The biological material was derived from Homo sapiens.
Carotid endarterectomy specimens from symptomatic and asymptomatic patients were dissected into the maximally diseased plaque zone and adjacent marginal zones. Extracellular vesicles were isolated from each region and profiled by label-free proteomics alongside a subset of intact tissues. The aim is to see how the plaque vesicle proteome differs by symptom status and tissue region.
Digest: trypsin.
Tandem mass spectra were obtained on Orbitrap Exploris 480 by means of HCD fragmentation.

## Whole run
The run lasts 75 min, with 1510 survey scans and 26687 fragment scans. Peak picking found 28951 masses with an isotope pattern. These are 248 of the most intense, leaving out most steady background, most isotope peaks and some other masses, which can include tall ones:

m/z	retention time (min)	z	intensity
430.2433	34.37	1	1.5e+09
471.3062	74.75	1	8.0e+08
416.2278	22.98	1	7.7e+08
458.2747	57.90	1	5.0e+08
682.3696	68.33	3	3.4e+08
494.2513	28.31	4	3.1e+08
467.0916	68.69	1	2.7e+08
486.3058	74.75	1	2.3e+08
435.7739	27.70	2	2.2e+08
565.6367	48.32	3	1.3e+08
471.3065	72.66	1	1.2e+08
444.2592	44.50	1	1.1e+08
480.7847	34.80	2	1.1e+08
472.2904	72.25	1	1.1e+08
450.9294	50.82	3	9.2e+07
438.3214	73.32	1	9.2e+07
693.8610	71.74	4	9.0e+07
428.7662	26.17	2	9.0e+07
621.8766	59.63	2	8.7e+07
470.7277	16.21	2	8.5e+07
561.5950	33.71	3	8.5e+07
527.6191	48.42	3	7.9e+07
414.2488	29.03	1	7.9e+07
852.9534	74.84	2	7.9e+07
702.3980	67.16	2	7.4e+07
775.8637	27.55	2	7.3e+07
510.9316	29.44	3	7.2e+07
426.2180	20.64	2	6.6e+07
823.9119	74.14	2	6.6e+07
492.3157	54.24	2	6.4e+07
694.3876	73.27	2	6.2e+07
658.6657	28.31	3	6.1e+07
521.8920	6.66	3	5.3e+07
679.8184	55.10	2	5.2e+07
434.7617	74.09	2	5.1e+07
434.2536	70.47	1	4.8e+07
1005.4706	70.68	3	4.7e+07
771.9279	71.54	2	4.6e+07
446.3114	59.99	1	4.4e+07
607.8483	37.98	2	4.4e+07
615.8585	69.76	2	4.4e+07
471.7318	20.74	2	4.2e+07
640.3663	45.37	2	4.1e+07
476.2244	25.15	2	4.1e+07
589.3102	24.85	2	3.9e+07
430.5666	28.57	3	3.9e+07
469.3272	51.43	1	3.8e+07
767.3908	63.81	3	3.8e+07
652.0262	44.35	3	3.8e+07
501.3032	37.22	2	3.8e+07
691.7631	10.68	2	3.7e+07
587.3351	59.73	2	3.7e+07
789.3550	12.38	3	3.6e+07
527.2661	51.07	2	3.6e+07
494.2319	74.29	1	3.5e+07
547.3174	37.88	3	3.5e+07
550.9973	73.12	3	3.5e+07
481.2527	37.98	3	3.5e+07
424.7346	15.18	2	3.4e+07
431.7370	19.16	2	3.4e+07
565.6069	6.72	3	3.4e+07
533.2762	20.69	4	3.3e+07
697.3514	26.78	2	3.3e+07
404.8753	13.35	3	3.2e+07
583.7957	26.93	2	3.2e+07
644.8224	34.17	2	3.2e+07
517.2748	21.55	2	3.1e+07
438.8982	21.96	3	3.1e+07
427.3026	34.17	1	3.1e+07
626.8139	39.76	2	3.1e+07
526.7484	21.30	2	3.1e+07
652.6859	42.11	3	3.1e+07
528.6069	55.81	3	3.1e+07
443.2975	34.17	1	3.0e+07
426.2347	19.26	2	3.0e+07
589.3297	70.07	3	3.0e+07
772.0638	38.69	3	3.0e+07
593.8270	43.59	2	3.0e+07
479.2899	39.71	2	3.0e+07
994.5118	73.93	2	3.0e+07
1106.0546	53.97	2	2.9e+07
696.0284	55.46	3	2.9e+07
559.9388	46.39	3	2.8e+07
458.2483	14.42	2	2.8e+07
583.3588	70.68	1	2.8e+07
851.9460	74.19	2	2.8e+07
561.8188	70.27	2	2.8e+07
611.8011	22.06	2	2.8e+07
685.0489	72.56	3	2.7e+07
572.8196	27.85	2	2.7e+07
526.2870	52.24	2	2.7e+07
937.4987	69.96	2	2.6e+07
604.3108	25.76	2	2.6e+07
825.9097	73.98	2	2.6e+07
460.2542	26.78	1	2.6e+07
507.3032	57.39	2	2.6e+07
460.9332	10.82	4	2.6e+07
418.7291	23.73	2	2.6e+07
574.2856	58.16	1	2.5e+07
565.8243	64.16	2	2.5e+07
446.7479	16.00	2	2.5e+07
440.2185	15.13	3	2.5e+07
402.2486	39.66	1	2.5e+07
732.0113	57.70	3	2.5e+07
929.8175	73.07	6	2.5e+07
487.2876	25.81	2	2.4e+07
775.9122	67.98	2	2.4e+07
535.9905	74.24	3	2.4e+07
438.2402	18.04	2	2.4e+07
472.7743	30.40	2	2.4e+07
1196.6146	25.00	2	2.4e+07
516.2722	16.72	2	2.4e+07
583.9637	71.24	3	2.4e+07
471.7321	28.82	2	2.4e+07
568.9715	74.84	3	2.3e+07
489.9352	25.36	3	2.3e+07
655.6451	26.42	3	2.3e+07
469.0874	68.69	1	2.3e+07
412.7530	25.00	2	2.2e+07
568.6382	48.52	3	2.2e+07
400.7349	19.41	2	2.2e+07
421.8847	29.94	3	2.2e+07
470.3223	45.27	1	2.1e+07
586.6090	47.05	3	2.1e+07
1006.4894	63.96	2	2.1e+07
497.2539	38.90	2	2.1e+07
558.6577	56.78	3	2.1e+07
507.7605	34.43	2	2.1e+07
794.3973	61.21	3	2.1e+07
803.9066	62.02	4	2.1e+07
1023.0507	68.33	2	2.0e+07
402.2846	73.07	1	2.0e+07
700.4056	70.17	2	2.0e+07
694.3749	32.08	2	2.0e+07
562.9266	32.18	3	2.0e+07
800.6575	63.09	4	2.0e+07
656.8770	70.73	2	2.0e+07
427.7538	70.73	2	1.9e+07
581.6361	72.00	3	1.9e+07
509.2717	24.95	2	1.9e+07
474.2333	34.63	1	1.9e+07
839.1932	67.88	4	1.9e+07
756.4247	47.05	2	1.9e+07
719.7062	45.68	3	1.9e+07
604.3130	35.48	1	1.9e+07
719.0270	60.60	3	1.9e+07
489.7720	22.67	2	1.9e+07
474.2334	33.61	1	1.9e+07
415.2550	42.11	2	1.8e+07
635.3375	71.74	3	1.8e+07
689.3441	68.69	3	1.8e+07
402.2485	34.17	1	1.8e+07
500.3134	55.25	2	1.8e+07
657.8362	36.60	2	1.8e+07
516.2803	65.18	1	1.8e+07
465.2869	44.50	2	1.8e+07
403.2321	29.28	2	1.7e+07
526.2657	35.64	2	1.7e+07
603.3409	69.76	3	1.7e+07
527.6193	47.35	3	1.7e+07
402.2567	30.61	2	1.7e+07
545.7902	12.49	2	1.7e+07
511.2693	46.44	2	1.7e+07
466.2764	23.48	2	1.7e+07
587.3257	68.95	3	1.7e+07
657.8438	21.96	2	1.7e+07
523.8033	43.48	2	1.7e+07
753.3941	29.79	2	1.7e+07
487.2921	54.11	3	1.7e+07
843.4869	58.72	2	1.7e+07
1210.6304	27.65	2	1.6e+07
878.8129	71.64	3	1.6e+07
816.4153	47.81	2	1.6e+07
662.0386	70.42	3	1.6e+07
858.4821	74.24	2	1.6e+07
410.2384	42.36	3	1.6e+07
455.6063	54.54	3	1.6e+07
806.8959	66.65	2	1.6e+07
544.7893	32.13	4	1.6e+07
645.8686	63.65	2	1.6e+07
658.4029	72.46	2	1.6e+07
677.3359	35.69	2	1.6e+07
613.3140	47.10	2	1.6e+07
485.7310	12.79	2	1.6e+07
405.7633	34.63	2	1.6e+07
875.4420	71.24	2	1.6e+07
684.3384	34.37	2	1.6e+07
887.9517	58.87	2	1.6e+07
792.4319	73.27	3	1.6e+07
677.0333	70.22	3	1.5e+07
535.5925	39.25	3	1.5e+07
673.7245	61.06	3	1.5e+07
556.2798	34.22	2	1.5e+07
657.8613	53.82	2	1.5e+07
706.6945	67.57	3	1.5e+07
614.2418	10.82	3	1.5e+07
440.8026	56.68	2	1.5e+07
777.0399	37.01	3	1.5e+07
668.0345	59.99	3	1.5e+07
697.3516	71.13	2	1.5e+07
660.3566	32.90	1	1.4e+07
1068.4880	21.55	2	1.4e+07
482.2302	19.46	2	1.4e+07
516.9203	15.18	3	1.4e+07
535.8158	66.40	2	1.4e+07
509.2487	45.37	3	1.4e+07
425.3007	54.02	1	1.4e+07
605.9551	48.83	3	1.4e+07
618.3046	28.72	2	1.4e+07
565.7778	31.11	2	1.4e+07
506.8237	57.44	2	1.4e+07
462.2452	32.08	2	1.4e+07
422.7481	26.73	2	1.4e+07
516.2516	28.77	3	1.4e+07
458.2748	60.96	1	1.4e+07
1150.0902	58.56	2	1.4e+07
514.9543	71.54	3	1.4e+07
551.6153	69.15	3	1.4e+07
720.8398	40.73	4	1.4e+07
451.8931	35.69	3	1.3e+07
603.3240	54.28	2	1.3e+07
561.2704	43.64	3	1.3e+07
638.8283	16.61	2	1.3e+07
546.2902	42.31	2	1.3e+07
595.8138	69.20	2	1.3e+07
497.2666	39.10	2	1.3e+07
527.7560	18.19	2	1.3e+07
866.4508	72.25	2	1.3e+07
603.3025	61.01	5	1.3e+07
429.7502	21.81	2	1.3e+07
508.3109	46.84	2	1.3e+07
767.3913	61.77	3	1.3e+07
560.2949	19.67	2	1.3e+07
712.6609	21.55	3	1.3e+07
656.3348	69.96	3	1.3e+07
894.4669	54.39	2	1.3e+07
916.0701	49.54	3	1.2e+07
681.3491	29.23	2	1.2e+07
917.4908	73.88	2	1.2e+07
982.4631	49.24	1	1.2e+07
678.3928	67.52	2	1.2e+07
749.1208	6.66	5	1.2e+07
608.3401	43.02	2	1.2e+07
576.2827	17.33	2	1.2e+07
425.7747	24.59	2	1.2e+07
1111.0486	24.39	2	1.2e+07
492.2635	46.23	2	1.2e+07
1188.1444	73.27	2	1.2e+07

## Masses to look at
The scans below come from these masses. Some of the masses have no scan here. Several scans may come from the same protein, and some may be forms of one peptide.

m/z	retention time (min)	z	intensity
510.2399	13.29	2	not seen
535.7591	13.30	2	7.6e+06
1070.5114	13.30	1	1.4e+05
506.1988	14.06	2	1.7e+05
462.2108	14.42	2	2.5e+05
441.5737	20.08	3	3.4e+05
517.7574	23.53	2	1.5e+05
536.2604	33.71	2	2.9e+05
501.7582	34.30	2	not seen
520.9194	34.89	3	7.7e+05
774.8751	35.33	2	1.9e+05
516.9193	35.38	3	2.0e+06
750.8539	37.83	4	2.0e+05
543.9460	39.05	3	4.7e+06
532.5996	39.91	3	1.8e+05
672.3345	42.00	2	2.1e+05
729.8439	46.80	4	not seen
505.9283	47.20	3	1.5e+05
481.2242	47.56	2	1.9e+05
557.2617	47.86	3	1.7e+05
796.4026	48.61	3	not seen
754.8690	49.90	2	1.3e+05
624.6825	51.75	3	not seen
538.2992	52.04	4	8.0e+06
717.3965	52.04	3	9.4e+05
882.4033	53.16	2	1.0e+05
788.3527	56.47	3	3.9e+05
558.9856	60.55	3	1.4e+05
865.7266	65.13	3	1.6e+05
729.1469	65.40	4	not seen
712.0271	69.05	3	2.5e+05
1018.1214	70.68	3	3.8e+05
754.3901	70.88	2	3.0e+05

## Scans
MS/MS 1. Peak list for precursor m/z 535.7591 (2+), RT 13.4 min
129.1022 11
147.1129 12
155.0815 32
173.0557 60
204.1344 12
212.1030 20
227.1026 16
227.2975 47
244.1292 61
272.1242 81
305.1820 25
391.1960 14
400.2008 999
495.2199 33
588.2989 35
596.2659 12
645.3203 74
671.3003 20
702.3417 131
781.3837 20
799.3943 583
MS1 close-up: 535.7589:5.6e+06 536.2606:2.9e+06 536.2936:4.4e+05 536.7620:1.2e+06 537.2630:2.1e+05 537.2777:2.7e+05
Peak assignments: 147.1129 is y1, 204.1344 is y2, 305.1820 is y3, 588.2989 is y6, 645.3203 is y7, 702.3417 is y8, 799.3943 is y9, 400.2008 is y9++, 173.0557 is b2, 272.1242 is b3, 129.1022 is y1-H2O, 781.3837 is y9-H2O, 391.1960 is y9-H2O++, 244.1292 is a3, 155.0815 is int(PG), 212.1030 is int(PGG), 495.2199 is int(PGGPGE)
Shortlist:
1. DGVPGGPGETGK 99%
From: Collagen alpha-3(VI) chain (COL6A3, P12111)

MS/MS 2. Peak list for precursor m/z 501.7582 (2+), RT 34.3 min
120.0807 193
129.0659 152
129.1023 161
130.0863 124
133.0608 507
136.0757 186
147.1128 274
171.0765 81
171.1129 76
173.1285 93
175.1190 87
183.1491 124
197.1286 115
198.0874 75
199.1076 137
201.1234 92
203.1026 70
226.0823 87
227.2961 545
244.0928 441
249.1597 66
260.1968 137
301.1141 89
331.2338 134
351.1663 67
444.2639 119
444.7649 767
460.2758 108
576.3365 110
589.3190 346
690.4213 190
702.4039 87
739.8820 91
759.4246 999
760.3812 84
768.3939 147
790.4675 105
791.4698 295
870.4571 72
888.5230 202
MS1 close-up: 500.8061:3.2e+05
Peak assignments: 147.1128 is y1, 260.1968 is y2, 331.2338 is y3, 460.2758 is y4, 589.3190 is y5, 702.4039 is y6, 759.4246 is y7, 244.0928 is b2, 301.1141 is b3, 129.1023 is y1-H2O, 130.0863 is y1-NH3, 870.4571 is y8-NH3, 226.0823 is b2-H2O
Shortlist:
1. N[Deamidated]QGIEEALK 75%
2. NQ[Deamidated]GIEEALK 20%
From: Vinculin (VCL, P18206)

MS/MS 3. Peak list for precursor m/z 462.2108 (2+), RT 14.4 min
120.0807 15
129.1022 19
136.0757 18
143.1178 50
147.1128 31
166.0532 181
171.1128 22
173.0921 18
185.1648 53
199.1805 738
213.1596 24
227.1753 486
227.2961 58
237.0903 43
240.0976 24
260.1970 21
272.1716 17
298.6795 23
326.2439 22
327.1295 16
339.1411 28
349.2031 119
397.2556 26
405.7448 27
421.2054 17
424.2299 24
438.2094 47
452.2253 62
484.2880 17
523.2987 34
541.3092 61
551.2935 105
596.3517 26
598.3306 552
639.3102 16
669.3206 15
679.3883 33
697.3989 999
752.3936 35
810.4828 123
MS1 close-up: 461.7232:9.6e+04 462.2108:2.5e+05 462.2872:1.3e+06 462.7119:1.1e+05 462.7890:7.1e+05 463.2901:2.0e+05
Peak assignments: 166.0532 is y1, 237.0903 is y2, 173.0921 is y2-CH4SO, 240.0976 is b2-NH3, 327.1295 is b3-NH3, 669.3206 is b6-H2O
Shortlist:
1. QQSLETAM[Oxidation] 40%
From: Collagen alpha-3(VI) chain (COL6A3, P12111), if the peptide is right

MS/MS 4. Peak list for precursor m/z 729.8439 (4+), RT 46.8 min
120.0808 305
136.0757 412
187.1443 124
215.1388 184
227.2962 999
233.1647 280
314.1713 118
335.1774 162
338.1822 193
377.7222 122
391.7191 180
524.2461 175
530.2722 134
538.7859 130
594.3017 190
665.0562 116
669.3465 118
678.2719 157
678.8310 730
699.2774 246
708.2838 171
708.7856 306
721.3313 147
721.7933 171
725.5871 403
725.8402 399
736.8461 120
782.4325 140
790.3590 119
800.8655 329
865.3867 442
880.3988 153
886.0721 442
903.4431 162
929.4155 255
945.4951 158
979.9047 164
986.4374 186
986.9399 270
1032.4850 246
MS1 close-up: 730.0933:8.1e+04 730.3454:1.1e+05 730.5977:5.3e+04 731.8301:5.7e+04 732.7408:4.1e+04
Peak assignments: 338.1822 is y2, 524.2461 is y4, 678.8310 is y11++, 800.8655 is y13++, 865.3867 is y14++, 929.4155 is y15++, 986.4374 is y16++, 886.0721 is y21+++, 669.3465 is b5, 335.1774 is b5++, 782.4325 is b6, 391.7191 is b6++, 945.4951 is b7, 530.2722 is b8++, 594.3017 is b9++, 233.1647 is a2, 725.5871 is p-NH3++++, 120.0808 is immonium F, 136.0757 is immonium Y, 725.8402 is p-NH3++++ M+1, 986.9399 is y16++ M+1
Shortlist:
1. FLHRDIYNQEEDLRFDSDVGEYR 90%
From: HLA class II histocompatibility antigen, DR beta 5 chain (HLA-DRB5, Q30154)

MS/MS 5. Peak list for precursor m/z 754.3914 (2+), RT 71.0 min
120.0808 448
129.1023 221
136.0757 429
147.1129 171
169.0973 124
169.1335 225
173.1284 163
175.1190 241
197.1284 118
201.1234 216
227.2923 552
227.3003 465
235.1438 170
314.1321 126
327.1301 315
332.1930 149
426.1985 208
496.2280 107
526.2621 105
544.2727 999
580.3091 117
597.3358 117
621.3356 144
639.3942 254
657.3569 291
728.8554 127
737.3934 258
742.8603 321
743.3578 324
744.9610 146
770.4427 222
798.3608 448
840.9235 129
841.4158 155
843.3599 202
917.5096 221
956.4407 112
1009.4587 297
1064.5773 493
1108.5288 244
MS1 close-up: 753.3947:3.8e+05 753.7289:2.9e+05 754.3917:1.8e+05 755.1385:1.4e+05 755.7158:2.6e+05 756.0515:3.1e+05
Peak assignments: 147.1129 is y1, 332.1930 is y3, 544.2727 is y5, 657.3569 is y6, 770.4427 is y7, 917.5096 is y8, 1064.5773 is y9, 129.1023 is y1-H2O, 327.1301 is b4-H2O, 426.1985 is b5-H2O, 120.0808 is immonium F
Shortlist:
1. GDATVFFILPN[Deamidated]QGK 98%
From: Kallistatin (SERPINA4, P29622)

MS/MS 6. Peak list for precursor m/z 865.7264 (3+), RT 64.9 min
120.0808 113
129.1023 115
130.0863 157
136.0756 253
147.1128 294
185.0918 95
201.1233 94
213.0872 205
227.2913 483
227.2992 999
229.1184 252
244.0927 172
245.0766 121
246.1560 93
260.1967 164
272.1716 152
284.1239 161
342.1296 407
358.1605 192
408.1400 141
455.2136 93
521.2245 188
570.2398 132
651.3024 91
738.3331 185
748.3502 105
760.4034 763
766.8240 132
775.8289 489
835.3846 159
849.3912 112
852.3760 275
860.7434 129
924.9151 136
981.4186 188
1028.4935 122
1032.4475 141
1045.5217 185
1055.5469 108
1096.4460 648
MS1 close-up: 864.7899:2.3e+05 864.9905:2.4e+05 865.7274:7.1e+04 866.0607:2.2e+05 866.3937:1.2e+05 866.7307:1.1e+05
Peak assignments: 147.1128 is y1, 260.1967 is y2, 651.3024 is y5, 738.3331 is y6, 852.3760 is y7, 981.4186 is y8, 1096.4460 is y9, 775.8289 is y13++, 229.1184 is b2, 358.1605 is b3, 521.2245 is b4, 748.3502 is b6, 835.3846 is b7, 1045.5217 is b9, 129.1023 is y1-H2O, 130.0863 is y1-NH3, 1032.4475 is y9-CH4SO, 766.8240 is y13-H2O++, 1028.4935 is b9-NH3, 201.1233 is a2, 185.0918 is int(SP), 213.0872 is int(PD), 244.0927 is int(EN), 245.0766 is int(DE), 342.1296 is int(PDE), 408.1400 is int(DEY), 455.2136 is int(LPDE), 570.2398 is int(PDEID), 136.0756 is immonium Y
Shortlist:
1. LDEYLNSPLPDEIDENSM[Oxidation]EDIK 99%
From: Chloride intracellular channel protein 4 (CLIC4, Q9Y696)

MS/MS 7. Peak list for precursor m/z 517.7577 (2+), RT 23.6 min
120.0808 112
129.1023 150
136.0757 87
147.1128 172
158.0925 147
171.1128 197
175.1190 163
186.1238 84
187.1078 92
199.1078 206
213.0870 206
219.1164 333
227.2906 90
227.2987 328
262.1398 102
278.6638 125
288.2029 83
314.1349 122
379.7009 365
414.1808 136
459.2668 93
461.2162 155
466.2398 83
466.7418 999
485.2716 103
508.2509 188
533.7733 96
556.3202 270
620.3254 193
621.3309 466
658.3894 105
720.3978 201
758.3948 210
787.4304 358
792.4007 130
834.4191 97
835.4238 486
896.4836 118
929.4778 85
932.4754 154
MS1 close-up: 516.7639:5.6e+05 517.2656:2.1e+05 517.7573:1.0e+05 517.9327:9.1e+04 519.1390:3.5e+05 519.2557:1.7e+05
Peak assignments: 175.1190 is y1, 508.2509 is y4, 621.3309 is y5, 758.3948 is y6, 379.7009 is y6++, 461.2162 is y7++, 414.1808 is b3, 158.0925 is y1-NH3, 120.0808 is immonium F
Shortlist:
1. LM[Dioxidation]HLEFGR 90%
From: Collagen alpha-3(VI) chain (COL6A3, P12111)

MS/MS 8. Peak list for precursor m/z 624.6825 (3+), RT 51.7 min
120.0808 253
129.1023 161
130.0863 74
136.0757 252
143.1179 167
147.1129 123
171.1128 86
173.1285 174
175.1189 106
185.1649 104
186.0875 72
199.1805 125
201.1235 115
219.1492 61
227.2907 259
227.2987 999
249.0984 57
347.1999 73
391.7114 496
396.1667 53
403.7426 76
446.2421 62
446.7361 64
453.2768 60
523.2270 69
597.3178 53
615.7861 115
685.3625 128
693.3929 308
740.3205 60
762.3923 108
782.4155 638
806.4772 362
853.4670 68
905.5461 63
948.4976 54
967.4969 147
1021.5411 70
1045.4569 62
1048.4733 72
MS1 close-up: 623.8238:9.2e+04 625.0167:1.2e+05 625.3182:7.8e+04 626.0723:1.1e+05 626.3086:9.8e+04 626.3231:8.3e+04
Peak assignments: 175.1189 is y1, 685.3625 is y6, 782.4155 is y7, 391.7114 is y7++, 967.4969 is y9, 693.3929 is b6, 347.1999 is b6++, 806.4772 is b7, 403.7426 is b7++, 905.5461 is b8, 453.2768 is b8++, 446.7361 is y8-H2O++
Shortlist:
1. HVTIIELVGQPPQEVGR 90%
From: Sushi repeat-containing protein SRPX2 (SRPX2, O60687)

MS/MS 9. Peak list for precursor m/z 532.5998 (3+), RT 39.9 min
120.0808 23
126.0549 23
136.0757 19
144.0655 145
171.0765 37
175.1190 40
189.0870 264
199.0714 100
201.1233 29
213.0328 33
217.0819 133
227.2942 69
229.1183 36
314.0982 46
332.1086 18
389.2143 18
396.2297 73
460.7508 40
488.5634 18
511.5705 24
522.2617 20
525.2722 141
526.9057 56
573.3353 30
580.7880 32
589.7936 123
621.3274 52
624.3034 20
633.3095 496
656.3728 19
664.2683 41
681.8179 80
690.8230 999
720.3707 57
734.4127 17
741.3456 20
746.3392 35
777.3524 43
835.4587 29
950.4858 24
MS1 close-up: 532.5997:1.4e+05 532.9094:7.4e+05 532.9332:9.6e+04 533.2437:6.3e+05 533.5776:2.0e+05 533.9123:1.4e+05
Peak assignments: 389.2143 is y4, 573.3353 is y6, 720.3707 is y7, 664.2683 is b6, 777.3524 is b7, 656.3728 is y7-CH4SO
Shortlist:
1. EHGPENIVM[Oxidation]AIAGNK 90%
From: Ras-related protein Rab-31 (RAB31, Q13636)

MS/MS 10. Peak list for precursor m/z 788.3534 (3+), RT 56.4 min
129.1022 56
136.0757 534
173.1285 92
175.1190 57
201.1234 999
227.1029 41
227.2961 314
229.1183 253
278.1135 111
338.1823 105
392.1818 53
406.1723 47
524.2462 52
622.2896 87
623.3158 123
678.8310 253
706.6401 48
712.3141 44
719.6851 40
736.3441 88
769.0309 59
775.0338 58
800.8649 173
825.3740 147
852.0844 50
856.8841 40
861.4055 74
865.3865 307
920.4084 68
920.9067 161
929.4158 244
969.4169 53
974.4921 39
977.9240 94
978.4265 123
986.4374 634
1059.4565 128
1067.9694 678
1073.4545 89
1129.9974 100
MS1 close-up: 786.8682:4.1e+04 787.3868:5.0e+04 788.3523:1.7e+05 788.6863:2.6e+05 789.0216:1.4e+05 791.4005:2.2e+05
Against scan 4, this peptide measures about 553.31 Da lighter. The peaks in common include scan 4's y2, y4, y11++, y13++, y14++, y15++ and y16++. Moved by the same mass: that scan's b6 to 229.1183 (b2 here), b7 to 392.1818 (b3 here).
Peak assignments: 175.1190 is y1, 338.1823 is y2, 524.2462 is y4, 623.3158 is y5, 825.3740 is y7, 622.2896 is y10++, 678.8310 is y11++, 736.3441 is y12++, 800.8649 is y13++, 865.3865 is y14++, 929.4158 is y15++, 986.4374 is y16++, 1067.9694 is y17++, 712.3141 is y17+++, 229.1183 is b2, 392.1818 is b3, 920.4084 is b15++, 920.9067 is y15-NH3++, 977.9240 is y16-NH3++, 1059.4565 is y17-NH3++, 201.1234 is a2, 278.1135 is int(YN), 406.1723 is int(YNQ), 136.0757 is immonium Y, 978.4265 is y16-NH3++ M+1
Shortlist:
1. DIYNQEEDLRFDSDVGEYR 99%
From: HLA class II histocompatibility antigen, DR beta 5 chain (HLA-DRB5, Q30154)

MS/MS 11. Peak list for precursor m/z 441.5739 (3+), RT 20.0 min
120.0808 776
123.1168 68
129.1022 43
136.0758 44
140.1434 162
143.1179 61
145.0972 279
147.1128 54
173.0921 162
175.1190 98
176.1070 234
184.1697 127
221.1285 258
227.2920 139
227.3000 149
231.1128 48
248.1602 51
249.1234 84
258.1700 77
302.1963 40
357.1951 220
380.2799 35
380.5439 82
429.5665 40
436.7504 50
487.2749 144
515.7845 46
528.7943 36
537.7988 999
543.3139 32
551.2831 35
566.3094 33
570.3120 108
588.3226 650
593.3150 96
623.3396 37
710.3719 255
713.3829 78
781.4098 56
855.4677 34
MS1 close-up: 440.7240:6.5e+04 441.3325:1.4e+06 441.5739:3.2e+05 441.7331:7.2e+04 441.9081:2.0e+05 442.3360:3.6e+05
Peak assignments: 175.1190 is y1, 436.7504 is y7++, 487.2749 is y8++, 537.7988 is y9++, 588.3226 is y10++, 249.1234 is b2, 855.4677 is y7-NH3, 528.7943 is y9-H2O++, 231.1128 is b2-H2O, 221.1285 is a2, 145.0972 is int(TA-CO), 173.0921 is int(TA), 120.0808 is immonium F
Shortlist:
1. FTTTAEREIVR 99%
From: Actin, cytoplasmic 2 (ACTG1, P63261) (or a close relative)

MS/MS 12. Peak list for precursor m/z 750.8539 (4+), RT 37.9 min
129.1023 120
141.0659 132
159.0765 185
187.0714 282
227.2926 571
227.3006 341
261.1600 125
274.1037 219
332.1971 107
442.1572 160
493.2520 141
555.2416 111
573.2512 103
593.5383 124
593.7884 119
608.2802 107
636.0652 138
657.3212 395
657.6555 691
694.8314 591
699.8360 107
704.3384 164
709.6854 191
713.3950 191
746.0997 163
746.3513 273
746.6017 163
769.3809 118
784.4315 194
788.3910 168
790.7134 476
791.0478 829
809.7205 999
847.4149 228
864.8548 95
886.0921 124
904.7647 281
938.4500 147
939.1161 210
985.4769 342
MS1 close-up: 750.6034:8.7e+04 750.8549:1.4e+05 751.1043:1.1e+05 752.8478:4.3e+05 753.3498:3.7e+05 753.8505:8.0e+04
Peak assignments: 493.2520 is y5, 608.2802 is y6, 694.8314 is y15++, 985.4769 is y21++, 657.3212 is y21+++, 790.7134 is y25+++, 809.7205 is y26+++, 847.4149 is y27+++, 904.7647 is y29+++, 938.4500 is y30+++, 187.0714 is b2, 573.2512 is b6, 442.1572 is b5-H2O, 555.2416 is b6-H2O, 159.0765 is a2, 746.0997 is p-H2O++++, 746.3513 is p-NH3++++, 274.1037 is int(TGD), 657.6555 is y21+++ M+1, 746.6017 is p-NH3++++ M+1, 791.0478 is y25+++ M+1
Shortlist:
1. GETGDLGPM[Oxidation]GVPGRDGVPGGPGETGKN[Deamidated]GGFGR as its M+1 isotope 75%
From: Collagen alpha-3(VI) chain (COL6A3, P12111), if the peptide is right

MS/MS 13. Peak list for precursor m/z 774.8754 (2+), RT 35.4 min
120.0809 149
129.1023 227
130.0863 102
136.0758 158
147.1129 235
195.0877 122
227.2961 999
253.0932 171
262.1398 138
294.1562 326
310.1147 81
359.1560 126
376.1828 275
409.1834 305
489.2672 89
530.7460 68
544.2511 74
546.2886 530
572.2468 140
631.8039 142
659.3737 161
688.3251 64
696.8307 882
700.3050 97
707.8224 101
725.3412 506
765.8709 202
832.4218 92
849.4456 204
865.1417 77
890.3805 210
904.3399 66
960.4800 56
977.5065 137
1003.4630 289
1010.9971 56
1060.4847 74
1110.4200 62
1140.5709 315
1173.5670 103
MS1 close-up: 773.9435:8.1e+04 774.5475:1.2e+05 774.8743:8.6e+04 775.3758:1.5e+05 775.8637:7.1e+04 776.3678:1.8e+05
Peak assignments: 147.1129 is y1, 262.1398 is y2, 376.1828 is y3, 489.2672 is y4, 546.2886 is y5, 659.3737 is y6, 849.4456 is y7, 977.5065 is y8, 1140.5709 is y9, 696.8307 is y11++, 725.3412 is y12++, 294.1562 is b3, 409.1834 is b4, 572.2468 is b5, 700.3050 is b6, 890.3805 is b7, 1003.4630 is b8, 1060.4847 is b9, 530.7460 is b9++, 1173.5670 is b10, 130.0863 is y1-NH3, 359.1560 is y3-NH3, 832.4218 is y7-NH3, 960.4800 is y8-NH3, 129.1023 is a2, 544.2511 is a5, 765.8709 is p-H2O++, 195.0877 is int(GH), 253.0932 is int(HD), 310.1147 is int(GHD), 136.0758 is immonium Y
Shortlist:
1. VGHDYQW[Trp->Kynurenin]IGLNDK 90%
From: Versican core protein (VCAN, P13611)

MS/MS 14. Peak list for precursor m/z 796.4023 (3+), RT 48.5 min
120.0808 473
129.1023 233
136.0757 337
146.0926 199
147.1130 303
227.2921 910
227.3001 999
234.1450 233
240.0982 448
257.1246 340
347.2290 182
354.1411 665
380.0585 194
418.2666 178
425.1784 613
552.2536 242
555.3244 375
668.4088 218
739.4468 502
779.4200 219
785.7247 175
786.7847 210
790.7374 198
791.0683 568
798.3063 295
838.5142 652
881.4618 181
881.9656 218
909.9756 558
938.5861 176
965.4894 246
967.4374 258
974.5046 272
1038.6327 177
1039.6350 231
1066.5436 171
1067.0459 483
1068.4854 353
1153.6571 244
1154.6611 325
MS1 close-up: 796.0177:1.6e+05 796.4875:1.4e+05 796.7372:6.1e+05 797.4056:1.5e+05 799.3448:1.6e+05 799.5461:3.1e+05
Peak assignments: 147.1130 is y1, 234.1450 is y2, 347.2290 is y3, 418.2666 is y4, 555.3244 is y5, 668.4088 is y6, 739.4468 is y7, 838.5142 is y8, 1038.6327 is y10, 1153.6571 is y11, 257.1246 is b2, 129.1023 is y1-H2O, 240.0982 is b2-NH3, 354.1411 is b3-NH3, 425.1784 is b4-NH3, 552.2536 is b5-H2O, 120.0808 is immonium F, 1154.6611 is y11 M+1
Shortlist:
1. QQNAQGGFSSTQDTVVALHALSK 99%
From: Alpha-2-macroglobulin (A2M, P01023)

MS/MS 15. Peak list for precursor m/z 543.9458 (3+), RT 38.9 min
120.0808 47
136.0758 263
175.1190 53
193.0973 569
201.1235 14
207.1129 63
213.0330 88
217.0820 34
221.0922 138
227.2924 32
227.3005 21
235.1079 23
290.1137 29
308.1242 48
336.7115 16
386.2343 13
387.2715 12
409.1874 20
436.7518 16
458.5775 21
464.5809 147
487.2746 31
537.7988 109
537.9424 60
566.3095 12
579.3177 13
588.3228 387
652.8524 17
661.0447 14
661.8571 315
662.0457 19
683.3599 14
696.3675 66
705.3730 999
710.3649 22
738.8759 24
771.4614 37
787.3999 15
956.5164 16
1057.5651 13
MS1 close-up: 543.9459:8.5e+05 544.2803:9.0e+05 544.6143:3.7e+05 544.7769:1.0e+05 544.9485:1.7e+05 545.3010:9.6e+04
Compared with scan 11, the neutral mass is about 307.12 Da heavier. Shared peaks include scan 11's y1, y7++, y8++, y9++ and y10++.
Peak assignments: 175.1190 is y1, 387.2715 is y3, 336.7115 is y5++, 436.7518 is y7++, 487.2746 is y8++, 537.7988 is y9++, 588.3228 is y10++, 661.8571 is y11++, 705.3730 is y12++, 221.0922 is b2, 308.1242 is b3, 956.5164 is y8-NH3, 1057.5651 is y9-NH3, 579.3177 is y10-H2O++, 652.8524 is y11-H2O++, 696.3675 is y12-H2O++, 290.1137 is b3-H2O, 193.0973 is a2, 537.9424 is p-H2O+++, 207.1129 is int(SF-CO), 235.1079 is int(SF), 120.0808 is immonium F, 136.0758 is immonium Y
Shortlist:
1. GYSFTTTAEREIVR 99%
From: Actin, cytoplasmic 2 (ACTG1, P63261) (or a close relative)

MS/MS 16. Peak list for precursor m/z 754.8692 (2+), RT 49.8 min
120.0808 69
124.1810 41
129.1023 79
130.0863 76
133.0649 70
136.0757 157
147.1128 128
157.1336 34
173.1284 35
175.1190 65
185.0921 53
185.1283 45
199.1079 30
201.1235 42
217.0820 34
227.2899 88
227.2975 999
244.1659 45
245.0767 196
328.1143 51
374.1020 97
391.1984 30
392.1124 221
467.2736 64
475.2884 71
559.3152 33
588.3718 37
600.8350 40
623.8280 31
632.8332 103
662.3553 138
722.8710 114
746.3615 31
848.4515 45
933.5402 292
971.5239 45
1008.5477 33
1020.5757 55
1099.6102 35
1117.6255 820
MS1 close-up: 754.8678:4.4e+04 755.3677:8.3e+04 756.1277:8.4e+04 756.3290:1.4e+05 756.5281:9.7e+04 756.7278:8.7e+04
Peak assignments: 147.1128 is y1, 475.2884 is y4, 588.3718 is y5, 933.5402 is y8, 467.2736 is y8++, 1020.5757 is y9, 1117.6255 is y10, 559.3152 is y10++, 632.8332 is y11++, 245.0767 is b2, 392.1124 is b3, 129.1023 is y1-H2O, 130.0863 is y1-NH3, 1099.6102 is y10-H2O, 600.8350 is y11-CH4SO++, 623.8280 is y11-H2O++, 328.1143 is b3-CH4SO, 374.1020 is b3-H2O, 217.0820 is a2, 722.8710 is p-CH4SO++, 746.3615 is p-NH3++, 185.0921 is int(PS), 199.1079 is int(PT), 120.0808 is immonium F
Shortlist:
1. DEM[Oxidation]PSPTFLTQVK 99%
From: Apolipoprotein C-II (APOC2, P02655)

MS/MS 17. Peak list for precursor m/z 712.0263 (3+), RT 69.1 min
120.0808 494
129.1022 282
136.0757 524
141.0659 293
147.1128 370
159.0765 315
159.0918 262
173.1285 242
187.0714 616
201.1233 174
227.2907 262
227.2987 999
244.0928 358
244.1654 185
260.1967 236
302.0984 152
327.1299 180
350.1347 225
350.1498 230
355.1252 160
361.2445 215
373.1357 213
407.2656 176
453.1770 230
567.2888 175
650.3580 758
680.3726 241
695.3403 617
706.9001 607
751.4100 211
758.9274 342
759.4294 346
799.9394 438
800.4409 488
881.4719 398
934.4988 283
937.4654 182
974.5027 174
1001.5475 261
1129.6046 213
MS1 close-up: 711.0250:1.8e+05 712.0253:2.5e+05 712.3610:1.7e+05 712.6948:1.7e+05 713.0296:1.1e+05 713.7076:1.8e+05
Peak assignments: 147.1128 is y1, 260.1967 is y2, 361.2445 is y3, 1001.5475 is y8, 1129.6046 is y9, 650.3580 is y11++, 706.9001 is y12++, 799.9394 is y13++, 881.4719 is y14++, 974.5027 is y16++, 187.0714 is b2, 244.0928 is b3, 373.1357 is b4, 129.1022 is y1-H2O, 355.1252 is b4-H2O, 159.0765 is a2, 302.0984 is int(DGE), 350.1347 is int(GEY), 350.1498 is int(YW), 136.0757 is immonium Y, 159.0918 is immonium W, 800.4409 is y13++ M+1
Shortlist:
1. ADGEYWLGLQNM[Oxidation]H[Oxidation]LLTLK 70%
From: Microfibril-associated glycoprotein 4 (MFAP4, P55083), if the peptide is right

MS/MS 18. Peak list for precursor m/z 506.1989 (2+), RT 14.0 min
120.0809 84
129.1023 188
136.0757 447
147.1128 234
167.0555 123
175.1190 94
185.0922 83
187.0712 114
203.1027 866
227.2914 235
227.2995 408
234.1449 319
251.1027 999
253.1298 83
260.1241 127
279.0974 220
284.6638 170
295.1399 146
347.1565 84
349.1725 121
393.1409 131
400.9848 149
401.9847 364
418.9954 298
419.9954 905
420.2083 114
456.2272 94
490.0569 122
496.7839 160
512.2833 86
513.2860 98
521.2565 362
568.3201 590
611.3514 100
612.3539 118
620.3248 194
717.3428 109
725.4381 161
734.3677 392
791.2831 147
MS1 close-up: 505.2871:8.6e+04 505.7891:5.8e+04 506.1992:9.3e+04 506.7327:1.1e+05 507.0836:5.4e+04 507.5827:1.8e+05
Peak assignments: 203.1027 is y2, 260.1241 is y3, 347.1565 is y4, 185.0922 is y2-H2O, 791.2831 is b7-H2O, 136.0757 is immonium Y
Shortlist:
1. QEYDESGPS 75%
From: Actin, cytoplasmic 2 (ACTG1, P63261) (or a close relative), if the peptide is right

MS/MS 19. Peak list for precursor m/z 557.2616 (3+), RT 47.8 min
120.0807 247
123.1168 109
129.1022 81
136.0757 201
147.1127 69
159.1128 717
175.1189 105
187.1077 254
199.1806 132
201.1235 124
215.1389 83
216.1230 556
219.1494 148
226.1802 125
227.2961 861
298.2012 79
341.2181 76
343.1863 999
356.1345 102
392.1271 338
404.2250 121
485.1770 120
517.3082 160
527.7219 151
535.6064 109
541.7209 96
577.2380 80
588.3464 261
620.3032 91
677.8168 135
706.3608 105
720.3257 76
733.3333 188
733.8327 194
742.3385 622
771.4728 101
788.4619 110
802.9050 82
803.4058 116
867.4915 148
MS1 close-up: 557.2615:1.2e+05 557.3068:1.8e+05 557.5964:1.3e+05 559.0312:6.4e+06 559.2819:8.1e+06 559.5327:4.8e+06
Peak assignments: 175.1189 is y1, 404.2250 is y3, 517.3082 is y4, 588.3464 is y5, 788.4619 is y7, 620.3032 is y11++, 677.8168 is y12++, 742.3385 is y13++, 187.1077 is b2, 733.3333 is y13-H2O++, 159.1128 is a2, 733.8327 is y13-H2O++ M+1
Shortlist:
1. SVEDAQDVSLALTQR plus a calcium ion in place of two protons (+37.947 Da), site not determined 90%
From: Collagen alpha-3(VI) chain (COL6A3, P12111)

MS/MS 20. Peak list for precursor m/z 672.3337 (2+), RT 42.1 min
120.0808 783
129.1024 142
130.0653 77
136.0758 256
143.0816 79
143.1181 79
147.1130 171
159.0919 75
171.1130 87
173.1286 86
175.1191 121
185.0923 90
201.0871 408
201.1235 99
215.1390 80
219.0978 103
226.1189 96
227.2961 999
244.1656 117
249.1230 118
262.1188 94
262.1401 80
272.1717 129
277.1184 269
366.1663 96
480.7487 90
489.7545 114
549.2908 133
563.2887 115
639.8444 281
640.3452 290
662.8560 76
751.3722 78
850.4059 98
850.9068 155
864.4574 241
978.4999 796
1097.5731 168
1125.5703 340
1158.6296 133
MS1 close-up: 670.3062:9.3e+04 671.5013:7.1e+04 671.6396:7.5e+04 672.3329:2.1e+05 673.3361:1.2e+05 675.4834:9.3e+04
Peak assignments: 219.0978 is y2, 366.1663 is y3, 143.0816 is b2, 751.3722 is b7, 864.4574 is b8, 978.4999 is b9, 489.7545 is b9++, 1125.5703 is b10, 563.2887 is b10++, 201.0871 is y2-H2O, 226.1189 is b3-H2O, 480.7487 is b9-H2O++, 1097.5731 is a10, 215.1390 is int(TL), 249.1230 is int(FE-CO), 262.1188 is int(NF), 277.1184 is int(FE), 120.0808 is immonium F, 136.0758 is immonium Y
Shortlist:
1. AATSRYTLNFEA 85%
From: Versican core protein (VCAN, P13611)

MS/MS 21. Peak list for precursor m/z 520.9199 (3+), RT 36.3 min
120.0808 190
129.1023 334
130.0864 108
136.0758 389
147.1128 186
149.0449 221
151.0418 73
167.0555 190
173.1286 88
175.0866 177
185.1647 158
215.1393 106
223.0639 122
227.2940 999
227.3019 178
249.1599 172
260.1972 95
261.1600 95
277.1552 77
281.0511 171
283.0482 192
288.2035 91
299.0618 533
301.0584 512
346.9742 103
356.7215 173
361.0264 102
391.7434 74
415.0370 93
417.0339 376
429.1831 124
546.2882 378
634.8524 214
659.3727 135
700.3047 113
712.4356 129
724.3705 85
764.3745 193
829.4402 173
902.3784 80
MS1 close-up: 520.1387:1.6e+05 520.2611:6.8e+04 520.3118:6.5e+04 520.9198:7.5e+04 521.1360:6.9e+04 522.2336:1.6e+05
Peak assignments: 147.1128 is y1, 546.2882 is y5, 659.3727 is y6, 700.3047 is b6, 902.3784 is b7, 130.0864 is y1-NH3, 129.1023 is a2, 136.0758 is immonium Y
Shortlist:
1. VGHDYQW[Oxidation]IGLNDK 40%
From: Versican core protein (VCAN, P13611), if the peptide is right

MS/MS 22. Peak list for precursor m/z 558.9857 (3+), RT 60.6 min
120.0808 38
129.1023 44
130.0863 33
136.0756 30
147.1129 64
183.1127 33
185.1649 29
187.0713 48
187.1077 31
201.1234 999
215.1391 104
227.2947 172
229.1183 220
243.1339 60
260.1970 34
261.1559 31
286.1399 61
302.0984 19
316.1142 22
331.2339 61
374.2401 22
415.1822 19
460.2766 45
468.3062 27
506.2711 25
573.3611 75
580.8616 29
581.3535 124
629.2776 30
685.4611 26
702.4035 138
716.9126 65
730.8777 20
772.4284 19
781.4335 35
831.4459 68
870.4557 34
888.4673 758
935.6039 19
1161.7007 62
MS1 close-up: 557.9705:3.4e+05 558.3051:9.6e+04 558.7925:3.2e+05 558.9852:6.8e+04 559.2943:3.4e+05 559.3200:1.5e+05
Peak assignments: 147.1129 is y1, 261.1559 is y3, 374.2401 is y4, 685.4611 is y7, 935.6039 is y9, 468.3062 is y9++, 1161.7007 is y11, 581.3535 is y11++, 716.9126 is y14++, 781.4335 is y15++, 243.1339 is b2, 415.1822 is b4, 129.1023 is y1-H2O, 130.0863 is y1-NH3, 187.1077 is y2-NH3, 772.4284 is y15-H2O++, 215.1391 is a2
Shortlist:
1. IEDGVPQ[Deamidated]HLVLVLGGK 95%
From: Collagen alpha-3(VI) chain (COL6A3, P12111)

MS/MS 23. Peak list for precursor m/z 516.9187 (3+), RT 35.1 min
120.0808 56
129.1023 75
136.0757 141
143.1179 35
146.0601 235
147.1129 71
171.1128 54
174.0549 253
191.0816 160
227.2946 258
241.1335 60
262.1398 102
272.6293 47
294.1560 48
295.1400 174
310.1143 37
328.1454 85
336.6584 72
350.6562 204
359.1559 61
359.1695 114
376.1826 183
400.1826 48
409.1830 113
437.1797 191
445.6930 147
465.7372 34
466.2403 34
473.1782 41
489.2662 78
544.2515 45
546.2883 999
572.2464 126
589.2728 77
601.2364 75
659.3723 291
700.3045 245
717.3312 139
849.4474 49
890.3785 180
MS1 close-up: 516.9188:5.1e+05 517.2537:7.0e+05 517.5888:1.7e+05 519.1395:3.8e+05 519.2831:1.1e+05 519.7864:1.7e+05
Same neutral mass as scan 13, in a different charge state and at about the same time. The peaks in common include that scan's b7, y1, y2, y3, y4, y5, y6 and y7.
Peak assignments: 147.1129 is y1, 262.1398 is y2, 376.1826 is y3, 489.2662 is y4, 546.2883 is y5, 659.3723 is y6, 849.4474 is y7, 294.1560 is b3, 409.1830 is b4, 572.2464 is b5, 700.3045 is b6, 350.6562 is b6++, 890.3785 is b7, 445.6930 is b7++, 359.1559 is y3-NH3, 437.1797 is b7-NH3++, 129.1023 is a2, 544.2515 is a5, 143.1179 is int(IG-CO), 171.1128 is int(IG), 310.1143 is int(GHD), 400.1826 is int(GLND), 473.1782 is int(GHDY), 136.0757 is immonium Y
Shortlist:
1. VGHDYQW[Trp->Kynurenin]IGLNDK 90%
From: Versican core protein (VCAN, P13611)

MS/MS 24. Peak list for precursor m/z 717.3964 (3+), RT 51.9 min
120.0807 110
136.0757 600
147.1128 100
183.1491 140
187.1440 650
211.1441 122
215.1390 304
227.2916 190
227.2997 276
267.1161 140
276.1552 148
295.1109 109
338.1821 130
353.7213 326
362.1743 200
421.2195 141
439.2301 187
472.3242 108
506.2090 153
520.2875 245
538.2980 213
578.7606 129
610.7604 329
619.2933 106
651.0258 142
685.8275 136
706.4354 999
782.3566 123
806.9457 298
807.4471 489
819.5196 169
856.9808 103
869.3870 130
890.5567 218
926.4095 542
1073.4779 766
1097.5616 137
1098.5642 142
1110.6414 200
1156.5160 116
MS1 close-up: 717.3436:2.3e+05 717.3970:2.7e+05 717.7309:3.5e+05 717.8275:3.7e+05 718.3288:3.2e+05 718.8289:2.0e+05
Peak assignments: 472.3242 is y4, 706.4354 is y6, 353.7213 is y6++, 819.5196 is y7, 890.5567 is y8, 1110.6414 is y10, 806.9457 is y14++, 338.1821 is b3, 439.2301 is b4, 538.2980 is b5, 1097.5616 is b10, 421.2195 is b4-H2O, 520.2875 is b5-H2O, 183.1491 is int(PI-CO), 211.1441 is int(PI), 136.0757 is immonium Y, 807.4471 is y14++ M+1, 1098.5642 is b10 M+1
Shortlist:
1. VTHTVPIYEGYALPHAILR 99%
From: Actin, cytoplasmic 2 (ACTG1, P63261) (or a close relative)

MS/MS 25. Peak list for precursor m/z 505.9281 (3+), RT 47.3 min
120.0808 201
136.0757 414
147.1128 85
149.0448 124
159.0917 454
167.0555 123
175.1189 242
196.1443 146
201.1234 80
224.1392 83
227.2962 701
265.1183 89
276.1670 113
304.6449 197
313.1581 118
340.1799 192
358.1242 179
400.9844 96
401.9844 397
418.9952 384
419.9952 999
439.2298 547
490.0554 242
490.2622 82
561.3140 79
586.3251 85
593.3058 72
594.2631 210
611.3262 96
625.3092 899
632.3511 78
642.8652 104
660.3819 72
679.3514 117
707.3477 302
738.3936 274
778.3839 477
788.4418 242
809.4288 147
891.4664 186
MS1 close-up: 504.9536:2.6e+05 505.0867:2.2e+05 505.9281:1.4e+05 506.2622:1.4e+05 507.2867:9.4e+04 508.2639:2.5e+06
Peak assignments: 175.1189 is y1, 276.1670 is y2, 439.2298 is y3, 625.3092 is y4, 313.1581 is y4++, 738.3936 is y5, 809.4288 is y6, 594.2631 is b6, 707.3477 is b7, 778.3839 is b8, 891.4664 is b9, 304.6449 is y4-NH3++, 679.3514 is a7, 265.1183 is int(YT), 136.0757 is immonium Y, 159.0917 is immonium W
Shortlist:
1. NLHGDGIALWYTR 99%
From: Vesicular integral-membrane protein VIP36 (LMAN2, Q12907)

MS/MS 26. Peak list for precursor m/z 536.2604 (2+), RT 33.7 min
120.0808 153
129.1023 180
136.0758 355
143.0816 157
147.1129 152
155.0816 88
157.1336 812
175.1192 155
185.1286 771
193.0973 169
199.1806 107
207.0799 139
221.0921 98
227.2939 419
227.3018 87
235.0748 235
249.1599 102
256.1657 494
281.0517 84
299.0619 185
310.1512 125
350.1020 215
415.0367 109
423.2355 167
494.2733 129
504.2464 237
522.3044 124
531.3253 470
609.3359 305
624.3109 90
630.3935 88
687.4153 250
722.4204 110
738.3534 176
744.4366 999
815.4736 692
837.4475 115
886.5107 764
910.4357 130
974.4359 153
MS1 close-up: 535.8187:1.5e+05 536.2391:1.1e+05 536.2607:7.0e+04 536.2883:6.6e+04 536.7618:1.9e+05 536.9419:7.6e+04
Peak assignments: 310.1512 is y3, 423.2355 is y4, 522.3044 is y5, 609.3359 is y6, 722.4204 is y7, 837.4475 is y8, 235.0748 is b2, 350.1020 is b3, 207.0799 is a2
Shortlist:
1. M[Oxidation]SDLSVIGHP 90%
From: Versican core protein (VCAN, P13611)

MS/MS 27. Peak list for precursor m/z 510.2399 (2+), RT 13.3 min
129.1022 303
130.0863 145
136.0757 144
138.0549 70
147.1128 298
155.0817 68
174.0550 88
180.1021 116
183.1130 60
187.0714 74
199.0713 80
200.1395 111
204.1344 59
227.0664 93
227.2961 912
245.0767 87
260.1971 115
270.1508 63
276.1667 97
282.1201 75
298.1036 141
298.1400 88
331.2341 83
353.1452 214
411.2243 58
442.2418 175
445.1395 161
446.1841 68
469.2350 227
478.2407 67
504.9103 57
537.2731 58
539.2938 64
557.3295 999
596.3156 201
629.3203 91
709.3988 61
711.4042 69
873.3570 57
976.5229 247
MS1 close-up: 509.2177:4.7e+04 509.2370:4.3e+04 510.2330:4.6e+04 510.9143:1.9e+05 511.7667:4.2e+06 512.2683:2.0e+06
Peak assignments: 147.1128 is y1, 260.1971 is y2, 331.2341 is y3, 557.3295 is y5, 245.0767 is b2, 129.1022 is y1-H2O, 130.0863 is y1-NH3, 711.4042 is y7-CH4SO, 227.0664 is b2-H2O, 298.1036 is b3-H2O, 445.1395 is b4-H2O, 478.2407 is p-CH4SO++, 298.1400 is int(PEA), 411.2243 is int(PEAL)
Shortlist:
1. EDAM[Oxidation]PEALK 99%
From: FERM, ARHGEF and pleckstrin domain-containing protein 1 (FARP1, Q9Y4F1)

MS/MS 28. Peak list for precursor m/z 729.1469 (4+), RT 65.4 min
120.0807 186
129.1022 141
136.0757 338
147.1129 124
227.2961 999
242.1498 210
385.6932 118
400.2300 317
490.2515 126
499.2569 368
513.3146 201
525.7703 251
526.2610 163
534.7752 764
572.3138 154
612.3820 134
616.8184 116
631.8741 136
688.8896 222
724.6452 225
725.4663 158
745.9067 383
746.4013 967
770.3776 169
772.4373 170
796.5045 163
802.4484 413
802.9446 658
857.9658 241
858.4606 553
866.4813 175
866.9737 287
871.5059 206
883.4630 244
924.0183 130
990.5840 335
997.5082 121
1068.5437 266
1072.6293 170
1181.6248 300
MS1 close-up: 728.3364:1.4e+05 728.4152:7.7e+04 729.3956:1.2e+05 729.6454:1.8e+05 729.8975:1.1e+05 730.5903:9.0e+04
Peak assignments: 400.2300 is y4, 513.3146 is y5, 612.3820 is y6, 725.4663 is y7, 796.5045 is y8, 990.5840 is y10, 688.8896 is y14++, 745.9067 is y15++, 802.4484 is y16++, 866.4813 is y17++, 770.3776 is b6, 385.6932 is b6++, 883.4630 is b7, 997.5082 is b8, 499.2569 is b8++, 1068.5437 is b9, 534.7752 is b9++, 1181.6248 is b10, 1072.6293 is y11-NH3, 857.9658 is y17-NH3++, 490.2515 is b8-H2O++, 525.7703 is b9-H2O++, 526.2610 is b9-NH3++, 724.6452 is p-NH3++++, 242.1498 is int(QL), 802.9446 is y16++ M+1, 858.4606 is y17-NH3++ M+1
Shortlist:
1. QEDRQLINALQINN[Deamidated]TAVGHALVLPAGR as its M+1 isotope 70%
2. QEDRQLINALQIN[Deamidated]NTAVGHALVLPAGR as its M+1 isotope 20%
From: Collagen alpha-3(VI) chain (COL6A3, P12111)

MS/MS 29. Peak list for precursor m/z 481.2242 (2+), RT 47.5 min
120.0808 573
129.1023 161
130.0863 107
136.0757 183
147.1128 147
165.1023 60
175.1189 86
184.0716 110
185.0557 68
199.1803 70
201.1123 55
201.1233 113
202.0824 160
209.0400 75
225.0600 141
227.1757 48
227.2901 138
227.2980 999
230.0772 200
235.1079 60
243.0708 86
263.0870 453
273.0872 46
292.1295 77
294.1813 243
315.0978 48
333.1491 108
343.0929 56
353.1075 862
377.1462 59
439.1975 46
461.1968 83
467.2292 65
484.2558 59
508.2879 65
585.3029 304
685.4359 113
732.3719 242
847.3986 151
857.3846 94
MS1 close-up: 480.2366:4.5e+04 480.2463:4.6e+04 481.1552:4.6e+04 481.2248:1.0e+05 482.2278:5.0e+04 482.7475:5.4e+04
Peak assignments: 147.1128 is y1, 294.1813 is y2, 484.2558 is y3, 585.3029 is y4, 732.3719 is y5, 847.3986 is y6, 230.0772 is b2, 377.1462 is b3, 129.1023 is y1-H2O, 130.0863 is y1-NH3, 467.2292 is y3-NH3, 202.0824 is a2, 439.1975 is int(FTW[Trp->Kynurenin]), 120.0808 is immonium F
Shortlist:
1. NDFTW[Trp->Kynurenin]FK 90%
From: Complement factor H (CFH, P08603)

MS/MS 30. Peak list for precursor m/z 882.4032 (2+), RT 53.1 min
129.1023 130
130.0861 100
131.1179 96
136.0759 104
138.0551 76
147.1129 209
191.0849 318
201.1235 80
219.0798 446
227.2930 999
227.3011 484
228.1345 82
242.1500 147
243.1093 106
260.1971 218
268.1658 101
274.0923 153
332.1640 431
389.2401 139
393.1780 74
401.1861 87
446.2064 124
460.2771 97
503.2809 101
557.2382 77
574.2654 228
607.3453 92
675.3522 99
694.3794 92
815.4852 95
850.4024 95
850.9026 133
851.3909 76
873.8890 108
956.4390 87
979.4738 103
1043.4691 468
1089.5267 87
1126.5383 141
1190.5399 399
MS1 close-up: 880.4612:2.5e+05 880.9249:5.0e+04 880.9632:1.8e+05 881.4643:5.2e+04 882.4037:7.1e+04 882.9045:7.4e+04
Peak assignments: 147.1129 is y1, 260.1971 is y2, 389.2401 is y3, 460.2771 is y4, 607.3453 is y5, 694.3794 is y6, 956.4390 is y8, 1043.4691 is y9, 1190.5399 is y10, 219.0798 is b2, 332.1640 is b3, 446.2064 is b4, 574.2654 is b5, 129.1023 is y1-H2O, 130.0861 is y1-NH3, 979.4738 is y9-CH4SO, 1126.5383 is y10-CH4SO, 268.1658 is b3-CH4SO, 557.2382 is b5-NH3, 191.0849 is a2, 850.4024 is p-CH4SO++, 873.8890 is p-NH3++, 228.1345 is int(LN), 243.1093 is int(NQ), 850.9026 is p-CH4SO++ M+1
Shortlist:
1. M[Oxidation]ALNQFSDM[Oxidation]SFAEIK 99%
From: Pro-cathepsin H (CTSH, P09668)

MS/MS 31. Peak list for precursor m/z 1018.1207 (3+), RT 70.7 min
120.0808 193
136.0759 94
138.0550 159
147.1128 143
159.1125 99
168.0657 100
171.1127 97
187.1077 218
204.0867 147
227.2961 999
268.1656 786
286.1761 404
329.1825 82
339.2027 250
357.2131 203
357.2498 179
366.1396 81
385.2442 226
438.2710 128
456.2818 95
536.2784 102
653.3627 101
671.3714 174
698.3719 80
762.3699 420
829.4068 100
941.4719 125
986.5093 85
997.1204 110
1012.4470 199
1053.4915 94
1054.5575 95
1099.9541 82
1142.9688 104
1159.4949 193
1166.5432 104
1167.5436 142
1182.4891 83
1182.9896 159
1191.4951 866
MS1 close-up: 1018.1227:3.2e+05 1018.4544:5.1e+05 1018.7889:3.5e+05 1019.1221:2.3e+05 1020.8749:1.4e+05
Peak assignments: 147.1128 is y1, 536.2784 is y4, 762.3699 is y6, 1053.4915 is y8, 1142.9688 is y19++, 1191.4951 is y20++, 187.1077 is b2, 286.1761 is b3, 385.2442 is b4, 456.2818 is b5, 671.3714 is b7, 698.3719 is y6-CH4SO, 1159.4949 is y20-CH4SO++, 1182.4891 is y20-H2O++, 1182.9896 is y20-NH3++, 268.1656 is b3-H2O, 438.2710 is b5-H2O, 653.3627 is b7-H2O, 159.1125 is a2, 357.2498 is a4, 1012.4470 is p-NH3+++, 171.1127 is int(VA), 357.2131 is int(SVVA), 120.0808 is immonium F, 136.0759 is immonium Y
Shortlist:
1. VSVVANTPSGPVEAFDFDEYQPEM[Oxidation]LEK plus a calcium ion in place of two protons (+37.947 Da), site not determined 40%
From: Collagen alpha-3(VI) chain (COL6A3, P12111), if the peptide is right

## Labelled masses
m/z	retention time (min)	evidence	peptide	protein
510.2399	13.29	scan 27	EDAM[Oxidation]PEALK	FARP1
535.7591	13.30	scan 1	DGVPGGPGETGK	COL6A3
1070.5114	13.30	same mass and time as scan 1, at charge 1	DGVPGGPGETGK	COL6A3
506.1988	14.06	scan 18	QEYDESGPS (uncertain)	ACTG1 (or a close relative), if the peptide is right
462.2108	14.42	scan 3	QQSLETAM[Oxidation] (only a guess)	COL6A3, if the peptide is right
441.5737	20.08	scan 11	FTTTAEREIVR	ACTG1 (or a close relative)
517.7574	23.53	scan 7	LM[Dioxidation]HLEFGR	COL6A3
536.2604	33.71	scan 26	M[Oxidation]SDLSVIGHP	VCAN
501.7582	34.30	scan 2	N[Deamidated]QGIEEALK (site uncertain)	VCL
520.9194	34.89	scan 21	VGHDYQW[Oxidation]IGLNDK (only a guess)	VCAN, if the peptide is right
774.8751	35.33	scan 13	VGHDYQW[Trp->Kynurenin]IGLNDK	VCAN
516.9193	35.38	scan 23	VGHDYQW[Trp->Kynurenin]IGLNDK	VCAN
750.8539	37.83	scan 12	GETGDLGPM[Oxidation]GVPGRDGVPGGPGETGKN[Deamidated]GGFGR as its M+1 isotope (uncertain)	COL6A3, if the peptide is right
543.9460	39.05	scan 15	GYSFTTTAEREIVR	ACTG1 (or a close relative)
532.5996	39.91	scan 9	EHGPENIVM[Oxidation]AIAGNK	RAB31
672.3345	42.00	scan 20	AATSRYTLNFEA	VCAN
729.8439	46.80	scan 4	FLHRDIYNQEEDLRFDSDVGEYR	HLA-DRB5
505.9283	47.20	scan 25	NLHGDGIALWYTR	LMAN2
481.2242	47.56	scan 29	NDFTW[Trp->Kynurenin]FK	CFH
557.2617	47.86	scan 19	SVEDAQDVSLALTQR with a calcium ion in place of two protons (+37.947 Da); the site is not settled	COL6A3
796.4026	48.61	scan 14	QQNAQGGFSSTQDTVVALHALSK	A2M
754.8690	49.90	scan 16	DEM[Oxidation]PSPTFLTQVK	APOC2
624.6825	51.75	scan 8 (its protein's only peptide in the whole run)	HVTIIELVGQPPQEVGR	SRPX2 (rests on one peptide)
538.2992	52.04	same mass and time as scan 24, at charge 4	VTHTVPIYEGYALPHAILR	ACTG1 (or a close relative)
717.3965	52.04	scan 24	VTHTVPIYEGYALPHAILR	ACTG1 (or a close relative)
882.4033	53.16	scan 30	M[Oxidation]ALNQFSDM[Oxidation]SFAEIK	CTSH
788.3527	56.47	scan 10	DIYNQEEDLRFDSDVGEYR	HLA-DRB5
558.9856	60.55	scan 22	IEDGVPQ[Deamidated]HLVLVLGGK	COL6A3
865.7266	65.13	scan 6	LDEYLNSPLPDEIDENSM[Oxidation]EDIK	CLIC4
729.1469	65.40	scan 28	QEDRQLINALQINN[Deamidated]TAVGHALVLPAGR as its M+1 isotope (uncertain)	COL6A3
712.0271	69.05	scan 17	ADGEYWLGLQNM[Oxidation]H[Oxidation]LLTLK (uncertain)	MFAP4, if the peptide is right
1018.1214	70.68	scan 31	VSVVANTPSGPVEAFDFDEYQPEM[Oxidation]LEK with a calcium ion in place of two protons (+37.947 Da); the site is not settled (only a guess)	COL6A3, if the peptide is right
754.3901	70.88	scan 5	GDATVFFILPN[Deamidated]QGK	SERPINA4

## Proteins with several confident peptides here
- Scans 1, 7, 19, 22 and 28: 5 peptides of Collagen alpha-3(VI) chain (COL6A3, P12111). These scans cover residues 1536-1551, 1755-1769, 1991-1998, 2185-2196 and 2546-2572 of its 3177 residues. Scans 3, 12 and 31 may belong here too.
- Scans 4 and 10: 2 peptides of HLA class II histocompatibility antigen, DR beta 5 chain (HLA-DRB5, Q30154). These scans cover residues 55-77 of its 266 residues.
- Scans 11, 15 and 24: 3 peptides of Actin, cytoplasmic 2 (ACTG1, P63261). These scans cover residues 159-177 and 197-210 of its 375 residues. Each could also come from a close relative. Scan 18 may belong here too.
- Scans 13, 20, 23 and 26: 3 peptides of Versican core protein (VCAN, P13611). These scans cover residues 156-167, 1337-1346 and 3219-3231 of its 3396 residues. Scan 21 may belong here too.